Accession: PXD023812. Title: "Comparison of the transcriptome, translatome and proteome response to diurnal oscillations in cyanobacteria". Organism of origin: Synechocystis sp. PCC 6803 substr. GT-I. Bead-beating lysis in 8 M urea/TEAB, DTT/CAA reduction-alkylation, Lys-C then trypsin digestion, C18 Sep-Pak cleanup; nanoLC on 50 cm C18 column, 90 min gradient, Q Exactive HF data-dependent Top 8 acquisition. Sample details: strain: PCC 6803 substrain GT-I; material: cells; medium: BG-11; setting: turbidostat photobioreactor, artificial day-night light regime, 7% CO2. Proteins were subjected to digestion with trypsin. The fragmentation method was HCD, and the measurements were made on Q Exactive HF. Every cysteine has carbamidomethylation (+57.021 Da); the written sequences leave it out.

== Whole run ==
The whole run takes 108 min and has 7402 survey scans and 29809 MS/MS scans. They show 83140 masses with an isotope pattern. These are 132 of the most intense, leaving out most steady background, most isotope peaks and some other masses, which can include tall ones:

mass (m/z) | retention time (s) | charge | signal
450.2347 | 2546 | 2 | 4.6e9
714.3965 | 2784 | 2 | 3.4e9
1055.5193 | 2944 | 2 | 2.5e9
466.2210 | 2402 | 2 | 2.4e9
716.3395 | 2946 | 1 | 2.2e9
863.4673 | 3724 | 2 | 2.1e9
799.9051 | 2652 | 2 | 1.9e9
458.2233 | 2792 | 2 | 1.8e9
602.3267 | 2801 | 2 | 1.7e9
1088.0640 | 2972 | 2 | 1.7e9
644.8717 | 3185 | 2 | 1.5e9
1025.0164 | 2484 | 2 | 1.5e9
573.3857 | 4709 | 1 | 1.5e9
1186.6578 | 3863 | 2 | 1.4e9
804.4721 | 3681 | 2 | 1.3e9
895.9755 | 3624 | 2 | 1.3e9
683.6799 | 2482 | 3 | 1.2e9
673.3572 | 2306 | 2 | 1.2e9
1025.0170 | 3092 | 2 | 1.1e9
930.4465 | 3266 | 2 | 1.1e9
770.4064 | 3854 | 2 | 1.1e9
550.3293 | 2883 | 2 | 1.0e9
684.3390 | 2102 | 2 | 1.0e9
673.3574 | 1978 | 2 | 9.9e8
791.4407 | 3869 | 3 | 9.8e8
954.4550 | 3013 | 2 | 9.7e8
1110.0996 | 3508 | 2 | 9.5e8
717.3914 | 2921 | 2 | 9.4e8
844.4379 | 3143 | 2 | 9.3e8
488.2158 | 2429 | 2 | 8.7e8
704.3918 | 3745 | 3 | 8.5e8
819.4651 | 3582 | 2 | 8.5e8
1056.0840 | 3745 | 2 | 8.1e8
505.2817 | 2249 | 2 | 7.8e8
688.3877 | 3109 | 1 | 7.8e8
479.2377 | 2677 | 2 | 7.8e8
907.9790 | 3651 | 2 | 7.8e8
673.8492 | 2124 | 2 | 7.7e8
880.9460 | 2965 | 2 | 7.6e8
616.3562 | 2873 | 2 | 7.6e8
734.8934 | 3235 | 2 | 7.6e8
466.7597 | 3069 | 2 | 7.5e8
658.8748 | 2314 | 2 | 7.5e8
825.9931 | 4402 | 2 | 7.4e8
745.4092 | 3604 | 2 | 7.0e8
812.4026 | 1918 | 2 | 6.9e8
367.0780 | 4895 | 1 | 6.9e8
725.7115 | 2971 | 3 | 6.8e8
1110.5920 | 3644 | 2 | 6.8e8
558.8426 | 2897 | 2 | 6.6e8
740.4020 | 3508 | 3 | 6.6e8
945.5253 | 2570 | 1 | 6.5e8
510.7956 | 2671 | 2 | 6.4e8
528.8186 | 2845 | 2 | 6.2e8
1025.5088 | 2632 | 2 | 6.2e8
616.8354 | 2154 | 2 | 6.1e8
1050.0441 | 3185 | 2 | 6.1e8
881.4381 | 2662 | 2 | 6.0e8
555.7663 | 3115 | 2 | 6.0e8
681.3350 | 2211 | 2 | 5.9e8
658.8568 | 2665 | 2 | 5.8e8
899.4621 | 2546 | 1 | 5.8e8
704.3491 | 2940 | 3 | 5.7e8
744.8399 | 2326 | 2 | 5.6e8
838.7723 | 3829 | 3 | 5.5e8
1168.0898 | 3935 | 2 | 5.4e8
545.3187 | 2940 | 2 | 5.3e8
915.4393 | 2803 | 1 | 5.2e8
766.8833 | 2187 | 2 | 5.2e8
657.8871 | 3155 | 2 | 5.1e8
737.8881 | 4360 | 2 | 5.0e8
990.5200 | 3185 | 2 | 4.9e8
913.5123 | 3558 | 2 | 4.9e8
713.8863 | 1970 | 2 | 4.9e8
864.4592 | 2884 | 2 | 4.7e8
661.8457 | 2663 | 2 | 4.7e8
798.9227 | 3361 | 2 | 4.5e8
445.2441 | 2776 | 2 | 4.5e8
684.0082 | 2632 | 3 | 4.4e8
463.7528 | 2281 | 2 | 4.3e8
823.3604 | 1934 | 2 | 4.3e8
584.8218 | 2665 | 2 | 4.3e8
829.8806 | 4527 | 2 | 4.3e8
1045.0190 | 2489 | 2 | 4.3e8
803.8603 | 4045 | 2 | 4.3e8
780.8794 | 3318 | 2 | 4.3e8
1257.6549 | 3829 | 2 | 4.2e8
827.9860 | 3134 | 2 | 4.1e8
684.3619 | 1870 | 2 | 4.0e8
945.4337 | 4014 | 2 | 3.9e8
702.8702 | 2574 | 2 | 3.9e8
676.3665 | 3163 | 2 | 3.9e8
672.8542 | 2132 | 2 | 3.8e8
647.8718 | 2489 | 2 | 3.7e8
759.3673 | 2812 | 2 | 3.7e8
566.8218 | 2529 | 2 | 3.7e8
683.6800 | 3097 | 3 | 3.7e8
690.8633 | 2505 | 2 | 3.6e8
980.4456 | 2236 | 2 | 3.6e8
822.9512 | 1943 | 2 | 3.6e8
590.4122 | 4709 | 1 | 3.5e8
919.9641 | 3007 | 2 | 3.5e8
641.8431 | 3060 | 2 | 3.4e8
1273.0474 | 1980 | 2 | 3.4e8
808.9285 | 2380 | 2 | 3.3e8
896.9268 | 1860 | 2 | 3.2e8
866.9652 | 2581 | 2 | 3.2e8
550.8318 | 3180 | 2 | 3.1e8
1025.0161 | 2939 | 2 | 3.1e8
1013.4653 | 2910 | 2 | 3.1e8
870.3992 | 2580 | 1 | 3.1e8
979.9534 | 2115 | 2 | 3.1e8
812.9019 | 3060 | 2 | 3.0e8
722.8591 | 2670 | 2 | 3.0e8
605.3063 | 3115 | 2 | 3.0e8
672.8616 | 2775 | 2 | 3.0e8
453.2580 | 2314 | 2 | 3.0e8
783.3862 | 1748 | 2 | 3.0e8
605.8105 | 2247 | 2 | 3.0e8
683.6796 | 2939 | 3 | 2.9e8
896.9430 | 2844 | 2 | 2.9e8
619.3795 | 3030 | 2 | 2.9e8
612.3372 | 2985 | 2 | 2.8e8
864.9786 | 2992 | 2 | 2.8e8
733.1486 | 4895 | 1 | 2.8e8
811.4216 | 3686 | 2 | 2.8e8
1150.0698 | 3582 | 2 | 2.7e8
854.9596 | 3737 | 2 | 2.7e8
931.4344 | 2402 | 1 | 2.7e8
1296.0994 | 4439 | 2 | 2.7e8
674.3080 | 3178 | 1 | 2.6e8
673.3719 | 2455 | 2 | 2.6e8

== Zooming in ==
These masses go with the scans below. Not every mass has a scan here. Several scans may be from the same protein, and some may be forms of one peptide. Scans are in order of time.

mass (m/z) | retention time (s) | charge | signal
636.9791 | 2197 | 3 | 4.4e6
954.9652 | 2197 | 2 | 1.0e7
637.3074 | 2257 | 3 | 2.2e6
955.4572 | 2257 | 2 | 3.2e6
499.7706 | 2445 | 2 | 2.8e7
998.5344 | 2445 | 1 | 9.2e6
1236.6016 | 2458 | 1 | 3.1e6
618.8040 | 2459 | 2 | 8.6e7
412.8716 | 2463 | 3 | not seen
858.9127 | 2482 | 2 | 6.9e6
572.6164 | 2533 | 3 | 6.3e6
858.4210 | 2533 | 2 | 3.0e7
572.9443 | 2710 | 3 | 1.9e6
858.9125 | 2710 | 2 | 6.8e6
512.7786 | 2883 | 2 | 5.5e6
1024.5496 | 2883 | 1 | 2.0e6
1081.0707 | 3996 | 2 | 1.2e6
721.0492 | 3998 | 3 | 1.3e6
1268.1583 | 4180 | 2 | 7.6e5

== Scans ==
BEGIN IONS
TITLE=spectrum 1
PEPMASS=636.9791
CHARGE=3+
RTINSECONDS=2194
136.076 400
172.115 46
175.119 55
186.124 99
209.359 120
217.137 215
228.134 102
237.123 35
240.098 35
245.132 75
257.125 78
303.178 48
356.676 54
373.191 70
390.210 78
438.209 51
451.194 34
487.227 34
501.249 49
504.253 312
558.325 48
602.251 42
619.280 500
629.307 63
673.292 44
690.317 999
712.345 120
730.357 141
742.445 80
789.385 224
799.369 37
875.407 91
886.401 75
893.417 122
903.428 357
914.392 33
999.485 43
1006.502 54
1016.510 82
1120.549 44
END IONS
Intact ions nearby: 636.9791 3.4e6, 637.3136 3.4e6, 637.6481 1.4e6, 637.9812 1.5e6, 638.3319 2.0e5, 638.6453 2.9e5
Peak annotations: 175.12 = y1 +R, 303.18 = y3 +GA, 390.21 = y4 +S, 504.25 = y5 +N, 619.28 = y6 +D, 690.32 = y7 +A, 789.39 = y8 +V, 903.43 = y9 +N, 1016.51 = y10 +L, 245.13 = b2 +MI, 373.19 = b3 +Q, 501.25 = b4 +Q, 629.31 = b5 +Q, 730.36 = b6 +T, 893.42 = b7 +Y, 1006.50 = b8 +L, 1120.55 = b9 +N, 487.23 = y5-17, 602.25 = y6-17, 673.29 = y7-17, 886.40 = y9-17, 999.49 = y10-17, 712.35 = b6-18, 875.41 = b7-18, 217.14 = a2, 228.13 = internal-LN, 257.13 = internal-QQ, 136.08 = immonium Y
Top candidate: MIQQQTYLNVADNSGAR (99%)

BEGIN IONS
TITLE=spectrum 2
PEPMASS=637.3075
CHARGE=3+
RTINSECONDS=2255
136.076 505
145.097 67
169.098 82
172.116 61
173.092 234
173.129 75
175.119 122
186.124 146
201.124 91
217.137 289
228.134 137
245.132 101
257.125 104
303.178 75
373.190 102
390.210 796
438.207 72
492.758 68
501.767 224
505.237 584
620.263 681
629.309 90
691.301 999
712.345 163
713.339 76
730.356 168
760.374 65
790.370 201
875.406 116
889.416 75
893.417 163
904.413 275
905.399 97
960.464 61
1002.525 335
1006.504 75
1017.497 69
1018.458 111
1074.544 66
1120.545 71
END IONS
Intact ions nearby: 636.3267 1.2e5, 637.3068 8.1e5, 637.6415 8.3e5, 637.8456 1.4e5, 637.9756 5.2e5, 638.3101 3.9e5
Compared with scan 1, this peptide measures about 0.99 Da heavier. The peaks in common include scan 1's b5, b6, b7, b8, b9, y1, y3 and y4. Shifted by that mass: scan 1's y5 to 505.24, y6 to 620.26, y7 to 691.30, y8 to 790.37, y9 to 904.41.
Peak annotations: 175.12 = y1 +R, 303.18 = y3 +GA, 390.21 = y4 +S, 505.24 = y5 +N[Deamidated], 620.26 = y6 +D, 691.30 = y7 +A, 790.37 = y8 +V, 904.41 = y9 +N, 1017.50 = y10 +L, 245.13 = b2 +MI, 373.19 = b3 +Q, 629.31 = b5 +QQ, 730.36 = b6 +T, 893.42 = b7 +Y, 1006.50 = b8 +L, 1120.55 = b9 +N, 712.35 = b6-18, 875.41 = b7-18, 217.14 = a2, 228.13 = internal-LN, 257.13 = internal-QQ, 136.08 = immonium Y
Top candidate: MIQQQTYLNVADN[Deamidated]SGAR (99%)

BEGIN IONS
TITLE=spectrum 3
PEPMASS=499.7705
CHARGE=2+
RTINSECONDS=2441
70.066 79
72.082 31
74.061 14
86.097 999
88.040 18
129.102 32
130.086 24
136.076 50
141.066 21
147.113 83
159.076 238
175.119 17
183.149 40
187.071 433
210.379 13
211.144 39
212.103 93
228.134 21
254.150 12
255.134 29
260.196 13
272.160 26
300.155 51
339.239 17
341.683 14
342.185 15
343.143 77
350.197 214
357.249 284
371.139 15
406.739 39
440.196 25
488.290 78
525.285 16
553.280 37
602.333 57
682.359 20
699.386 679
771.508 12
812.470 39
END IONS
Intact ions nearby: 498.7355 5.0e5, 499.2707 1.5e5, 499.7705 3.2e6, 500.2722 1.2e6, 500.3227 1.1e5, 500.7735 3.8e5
Peak annotations: 147.11 = y1 +K, 260.20 = y2 +I, 357.25 = y3 +P, 488.29 = y4 +M, 602.33 = y5 +N, 699.39 = y6 +P, 350.20 = y6(2+), 812.47 = y7 +L, 406.74 = y7(2+), 187.07 = b2 +DA, 300.16 = b3 +L, 129.10 = y1-18, 130.09 = y1-17, 339.24 = y3-18, 682.36 = y6-17, 341.68 = y6-17(2+), 88.04 = a1, 159.08 = a2, 272.16 = a3, 183.15 = internal-LP-28, 211.14 = internal-LP, 212.10 = internal-PN, 342.19 = internal-MPI, 343.14 = internal-PNM, 440.20 = internal-PNMP, 553.28 = internal-PNMPI, 70.07 = immonium P, 86.10 = immonium L/I
Top candidate: DALPNMPIK (99%)

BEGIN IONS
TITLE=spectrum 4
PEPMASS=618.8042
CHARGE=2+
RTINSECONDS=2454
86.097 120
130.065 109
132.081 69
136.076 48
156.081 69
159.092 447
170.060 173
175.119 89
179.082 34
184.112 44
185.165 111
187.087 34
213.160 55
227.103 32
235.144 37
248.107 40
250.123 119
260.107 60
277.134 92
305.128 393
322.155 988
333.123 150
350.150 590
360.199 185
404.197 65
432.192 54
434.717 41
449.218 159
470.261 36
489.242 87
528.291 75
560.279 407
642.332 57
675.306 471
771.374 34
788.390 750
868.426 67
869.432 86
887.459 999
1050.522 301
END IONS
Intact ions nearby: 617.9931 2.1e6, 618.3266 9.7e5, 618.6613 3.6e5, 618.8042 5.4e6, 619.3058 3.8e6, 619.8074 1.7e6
Peak annotations: 175.12 = y1 +R, 360.20 = y3 +GQ, 489.24 = y4 +E, 560.28 = y5 +A, 675.31 = y6 +D, 788.39 = y7 +I, 887.46 = y8 +V, 1050.52 = y9 +Y, 350.15 = b2 +WY, 449.22 = b3 +V, 322.16 = a2, 86.10 = immonium L/I, 136.08 = immonium Y, 159.09 = immonium W
Top candidate: WYVIDAEGQR (99%)
Probable second peptide in the scan: VLEGAVLVSDPENPQQR, charge 3, m/z 617.66; its peaks: 213.16 = b2, 470.26 = b5, 528.29 = y4, 642.33 = y5, 771.37 = y6, 868.43 = y7

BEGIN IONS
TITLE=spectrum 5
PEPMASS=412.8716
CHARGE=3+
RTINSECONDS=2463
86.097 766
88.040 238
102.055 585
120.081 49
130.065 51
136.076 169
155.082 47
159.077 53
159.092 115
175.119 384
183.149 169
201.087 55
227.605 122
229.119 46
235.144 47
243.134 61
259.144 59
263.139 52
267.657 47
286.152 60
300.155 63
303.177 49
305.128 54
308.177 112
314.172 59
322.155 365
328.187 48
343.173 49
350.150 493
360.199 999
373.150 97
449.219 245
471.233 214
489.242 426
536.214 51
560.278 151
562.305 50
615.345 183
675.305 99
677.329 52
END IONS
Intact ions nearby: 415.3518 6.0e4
Same neutral mass as scan 4, in a different charge state and at about the same time. The peaks in common include that scan's b2, b3, y1, y3, y4, y5 and y6.
Peak annotations: 175.12 = y1 +R, 303.18 = y2 +Q, 360.20 = y3 +G, 489.24 = y4 +E, 560.28 = y5 +A, 675.31 = y6 +D, 350.15 = b2 +WY, 449.22 = b3 +V, 562.31 = b4 +I, 677.33 = b5 +D, 286.15 = y2-17, 343.17 = y3-17, 471.23 = y4-18, 322.16 = a2, 201.09 = internal-AE, 229.12 = internal-ID, 235.14 = internal-YV-28, 263.14 = internal-YV, 300.16 = internal-IDA, 328.19 = internal-VID, 86.10 = immonium L/I, 88.04 = immonium D, 102.06 = immonium E, 136.08 = immonium Y, 159.09 = immonium W
Top candidate: WYVIDAEGQR (99%)

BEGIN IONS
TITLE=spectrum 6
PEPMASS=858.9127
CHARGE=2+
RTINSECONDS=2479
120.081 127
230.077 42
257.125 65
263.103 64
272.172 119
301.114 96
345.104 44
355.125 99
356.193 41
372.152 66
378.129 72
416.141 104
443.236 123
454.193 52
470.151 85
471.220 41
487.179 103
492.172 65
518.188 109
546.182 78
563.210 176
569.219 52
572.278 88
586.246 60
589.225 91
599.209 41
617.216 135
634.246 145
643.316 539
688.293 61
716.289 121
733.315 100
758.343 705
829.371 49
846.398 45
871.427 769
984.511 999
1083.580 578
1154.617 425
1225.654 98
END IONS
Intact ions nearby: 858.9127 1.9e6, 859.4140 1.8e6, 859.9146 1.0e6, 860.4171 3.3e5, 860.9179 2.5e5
Peak annotations: 272.17 = y2 +PR, 443.24 = y4 +GN, 572.28 = y5 +E, 643.32 = y6 +A, 758.34 = y7 +N[Deamidated], 871.43 = y8 +I, 984.51 = y9 +I, 1083.58 = y10 +V, 1154.62 = y11 +A, 1225.65 = y12 +A, 263.10 = b2 +FD, 378.13 = b3 +D, 492.17 = b4 +N, 563.21 = b5 +A, 634.25 = b6 +A, 733.32 = b7 +V, 846.40 = b8 +I, 546.18 = b5-17, 617.22 = b6-17, 716.29 = b7-17, 829.37 = b8-17, 230.08 = internal-DN, 257.13 = internal-NAA, 301.11 = internal-DNA, 345.10 = internal-DDN, 356.19 = internal-NAAV, 372.15 = internal-DNAA, 416.14 = internal-DDNA, 120.08 = immonium F
Top candidate: FDDNAAVIIN[Deamidated]AEGNPR (99%)

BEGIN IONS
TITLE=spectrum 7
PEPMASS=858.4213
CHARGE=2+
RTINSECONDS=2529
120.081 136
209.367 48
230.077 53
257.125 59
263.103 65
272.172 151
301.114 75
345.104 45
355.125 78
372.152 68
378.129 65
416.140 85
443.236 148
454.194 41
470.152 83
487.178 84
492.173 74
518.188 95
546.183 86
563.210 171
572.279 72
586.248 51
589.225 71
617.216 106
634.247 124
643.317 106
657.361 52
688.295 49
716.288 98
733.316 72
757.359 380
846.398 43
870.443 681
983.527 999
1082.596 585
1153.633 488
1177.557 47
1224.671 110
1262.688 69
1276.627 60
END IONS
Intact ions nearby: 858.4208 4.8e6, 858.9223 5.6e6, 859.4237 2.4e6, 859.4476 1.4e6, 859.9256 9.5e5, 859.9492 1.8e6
Compared with scan 6, the neutral mass is about 0.98 Da lighter. Shared peaks include that scan's b5, b6, b7, b8, y2, y4, y5 and y6. Shifted by that mass: that scan's y7 to 757.36, y8 to 870.44, y9 to 983.53, y10 to 1082.60, y11 to 1153.63.
Peak annotations: 272.17 = y2 +PR, 443.24 = y4 +GN, 572.28 = y5 +E, 643.32 = y6 +A, 757.36 = y7 +N, 870.44 = y8 +I, 983.53 = y9 +I, 1082.60 = y10 +V, 1153.63 = y11 +A, 1224.67 = y12 +A, 263.10 = b2 +FD, 378.13 = b3 +D, 492.17 = b4 +N, 563.21 = b5 +A, 634.25 = b6 +A, 733.32 = b7 +V, 846.40 = b8 +I, 546.18 = b5-17, 617.22 = b6-17, 716.29 = b7-17, 230.08 = internal-DN, 257.13 = internal-NAA, 301.11 = internal-DNA, 345.10 = internal-DDN, 372.15 = internal-DNAA, 416.14 = internal-DDNA, 120.08 = immonium F
Top candidate: FDDNAAVIINAEGNPR (99%)

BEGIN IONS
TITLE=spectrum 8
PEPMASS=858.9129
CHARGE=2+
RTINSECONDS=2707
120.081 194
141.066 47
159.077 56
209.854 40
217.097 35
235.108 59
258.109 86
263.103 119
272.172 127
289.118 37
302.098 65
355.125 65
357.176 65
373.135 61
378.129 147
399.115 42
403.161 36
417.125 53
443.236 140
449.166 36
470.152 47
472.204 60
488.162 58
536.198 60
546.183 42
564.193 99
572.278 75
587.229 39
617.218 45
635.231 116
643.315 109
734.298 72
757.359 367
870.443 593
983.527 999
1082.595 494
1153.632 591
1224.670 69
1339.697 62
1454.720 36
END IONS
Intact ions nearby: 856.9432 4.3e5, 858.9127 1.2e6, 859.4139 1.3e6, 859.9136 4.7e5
The same precursor as scan 6, but 4 min later. A modification may sit on another residue here, which would move the fragments between the two sites. The peaks in common include that scan's b2, b3, y2, y4, y5 and y6.
Peak annotations: 272.17 = y2 +PR, 443.24 = y4 +GN, 572.28 = y5 +E, 643.32 = y6 +A, 757.36 = y7 +N, 870.44 = y8 +I, 983.53 = y9 +I, 1082.60 = y10 +V, 1153.63 = y11 +A, 1224.67 = y12 +A, 1339.70 = y13 +N[Deamidated], 1454.72 = y14 +D, 263.10 = b2 +FD, 378.13 = b3 +D, 564.19 = b5 +N[Deamidated]A, 635.23 = b6 +A, 734.30 = b7 +V, 546.18 = b5-18, 617.22 = b6-18, 235.11 = a2, 536.20 = a5, 258.11 = internal-N[Deamidated]AA, 302.10 = internal-DN[Deamidated]A, 357.18 = internal-N[Deamidated]AAV, 373.14 = internal-DN[Deamidated]AA, 417.13 = internal-DDN[Deamidated]A, 120.08 = immonium F
Top candidate: FDDN[Deamidated]AAVIINAEGNPR (99%)

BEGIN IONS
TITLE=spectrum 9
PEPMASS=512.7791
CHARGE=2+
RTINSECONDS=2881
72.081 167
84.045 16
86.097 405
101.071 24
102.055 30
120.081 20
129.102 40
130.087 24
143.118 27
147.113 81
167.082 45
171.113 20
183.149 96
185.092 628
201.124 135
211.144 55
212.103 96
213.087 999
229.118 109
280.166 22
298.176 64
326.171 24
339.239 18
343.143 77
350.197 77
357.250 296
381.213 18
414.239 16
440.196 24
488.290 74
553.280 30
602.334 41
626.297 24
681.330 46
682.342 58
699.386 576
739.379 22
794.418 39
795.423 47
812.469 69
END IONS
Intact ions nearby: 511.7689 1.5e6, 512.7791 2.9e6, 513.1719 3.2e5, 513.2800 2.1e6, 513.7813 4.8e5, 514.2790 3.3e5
Relative to scan 3, the neutral mass is about 26.02 Da heavier. The peaks in common include scan 3's y1, y3, y4, y5, y6, y6(2+) and y7. Shifted by that mass: that scan's b2 to 213.09, b3 to 326.17.
Peak annotations: 147.11 = y1 +K, 357.25 = y3 +PI, 488.29 = y4 +M, 602.33 = y5 +N, 699.39 = y6 +P, 350.20 = y6(2+), 812.47 = y7 +L, 213.09 = b2 +[Delta:H(2)C(2)]-DA, 326.17 = b3 +L, 129.10 = y1-18, 130.09 = y1-17, 339.24 = y3-18, 185.09 = a2, 298.18 = a3, 183.15 = internal-LP-28, 211.14 = internal-LP, 212.10 = internal-PN, 343.14 = internal-PNM, 440.20 = internal-PNMP, 553.28 = internal-PNMPI, 86.10 = immonium L/I
Top candidate: [Delta:H(2)C(2)]-DALPNMPIK (85%)

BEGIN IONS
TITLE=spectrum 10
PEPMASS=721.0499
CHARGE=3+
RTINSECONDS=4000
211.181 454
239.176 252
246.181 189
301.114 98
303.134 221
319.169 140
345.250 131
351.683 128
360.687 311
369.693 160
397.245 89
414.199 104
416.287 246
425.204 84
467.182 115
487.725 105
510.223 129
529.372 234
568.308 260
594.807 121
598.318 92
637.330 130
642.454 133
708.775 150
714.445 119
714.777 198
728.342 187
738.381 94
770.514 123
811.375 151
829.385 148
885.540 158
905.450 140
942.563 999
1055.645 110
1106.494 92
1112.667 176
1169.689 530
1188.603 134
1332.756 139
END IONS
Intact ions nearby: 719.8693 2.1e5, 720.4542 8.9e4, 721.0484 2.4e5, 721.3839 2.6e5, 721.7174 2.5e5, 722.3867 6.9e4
Peak annotations: 246.18 = y2 +VK, 345.25 = y3 +V, 416.29 = y4 +A, 529.37 = y5 +I, 642.45 = y6 +I, 770.51 = y7 +Q, 885.54 = y8 +D, 942.56 = y9 +G, 1055.65 = y10 +I, 1112.67 = y11 +G, 1169.69 = y12 +G, 1332.76 = y13 +Y, 239.18 = b2 +[Delta:H(2)C(2)]-VL, 397.25 = b4 +GT, 568.31 = b6 +GN, 728.34 = b7 +C, 829.39 = b8 +T, 1106.49 = b11 +YGG, 811.38 = b8-18, 211.18 = a2, 301.11 = internal-GDQ, 414.20 = internal-IGDQ
Top candidate: [Delta:H(2)C(2)]-VLGTGNCTYGGIGDQIIAVVK (85%)

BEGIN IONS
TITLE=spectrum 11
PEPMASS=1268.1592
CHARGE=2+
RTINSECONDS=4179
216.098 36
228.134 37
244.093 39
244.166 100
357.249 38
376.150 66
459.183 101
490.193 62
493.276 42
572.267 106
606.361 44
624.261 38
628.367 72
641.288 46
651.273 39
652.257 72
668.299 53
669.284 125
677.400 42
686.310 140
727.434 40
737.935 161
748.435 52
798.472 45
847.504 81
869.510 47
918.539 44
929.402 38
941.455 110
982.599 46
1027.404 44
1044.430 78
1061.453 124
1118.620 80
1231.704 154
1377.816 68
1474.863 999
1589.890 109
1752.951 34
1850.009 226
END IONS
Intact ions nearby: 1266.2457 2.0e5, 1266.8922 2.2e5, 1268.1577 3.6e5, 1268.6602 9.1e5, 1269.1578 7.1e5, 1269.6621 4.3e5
Peak annotations: 244.17 = y2 +PK, 357.25 = y3 +L, 628.37 = y6 +AAE, 727.43 = y7 +V, 798.47 = y8 +A, 869.51 = y9 +A, 982.60 = y10 +L, 1377.82 = y14, 1474.86 = y15 +P, 737.94 = y15(2+), 1589.89 = y16 +D, 1752.95 = y17 +Y, 1850.01 = y18 +P, 228.13 = b2 +LN, 572.27 = b5 +TNE, 686.31 = b6 +N, 1061.45 = b9 +PYD, 668.30 = b6-18, 669.28 = b6-17, 929.40 = b8-17, 1044.43 = b9-17, 216.10 = internal-NT, 244.09 = internal-NE, 376.15 = internal-PYD, 459.18 = internal-NTNE, 490.19 = internal-NPYD, 493.28 = internal-PPAQV, 606.36 = internal-PPAQVL
Top candidate: LNTNENPYDPPAQVLAAVAAELPK (99%)

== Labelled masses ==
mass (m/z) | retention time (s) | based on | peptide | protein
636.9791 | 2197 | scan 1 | MIQQQTYLNVADNSGAR | rplN
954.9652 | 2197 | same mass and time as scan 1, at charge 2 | MIQQQTYLNVADNSGAR | rplN
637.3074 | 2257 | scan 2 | MIQQQTYLNVADN[Deamidated]SGAR | rplN
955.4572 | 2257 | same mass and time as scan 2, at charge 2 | MIQQQTYLNVADN[Deamidated]SGAR | rplN
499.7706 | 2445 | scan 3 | DALPNMPIK | rplN
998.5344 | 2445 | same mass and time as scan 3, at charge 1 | DALPNMPIK | rplN
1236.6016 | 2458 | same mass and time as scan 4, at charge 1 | WYVIDAEGQR | rplM
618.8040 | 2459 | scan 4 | WYVIDAEGQR | rplM
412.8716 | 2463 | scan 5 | WYVIDAEGQR | rplM
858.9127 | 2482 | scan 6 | FDDNAAVIIN[Deamidated]AEGNPR | rplN
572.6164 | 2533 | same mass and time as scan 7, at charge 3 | FDDNAAVIINAEGNPR | rplN
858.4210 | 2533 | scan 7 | FDDNAAVIINAEGNPR | rplN
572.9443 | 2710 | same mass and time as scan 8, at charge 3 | FDDN[Deamidated]AAVIINAEGNPR | rplN
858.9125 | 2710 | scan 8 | FDDN[Deamidated]AAVIINAEGNPR | rplN
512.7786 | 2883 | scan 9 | [Delta:H(2)C(2)]-DALPNMPIK | rplN
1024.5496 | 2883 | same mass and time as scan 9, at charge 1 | [Delta:H(2)C(2)]-DALPNMPIK | rplN
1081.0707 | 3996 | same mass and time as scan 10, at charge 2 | [Delta:H(2)C(2)]-VLGTGNCTYGGIGDQIIAVVK | rplN
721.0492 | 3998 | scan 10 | [Delta:H(2)C(2)]-VLGTGNCTYGGIGDQIIAVVK | rplN
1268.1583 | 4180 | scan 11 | LNTNENPYDPPAQVLAAVAAELPK | hisC

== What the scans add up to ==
- Scans 1, 2, 3, 6, 7, 8, 9 and 10: 4 peptides of Large ribosomal subunit protein uL14 (rplN, P73310). These scans cover residues 1-17, 24-53 and 79-94 of its 122 residues.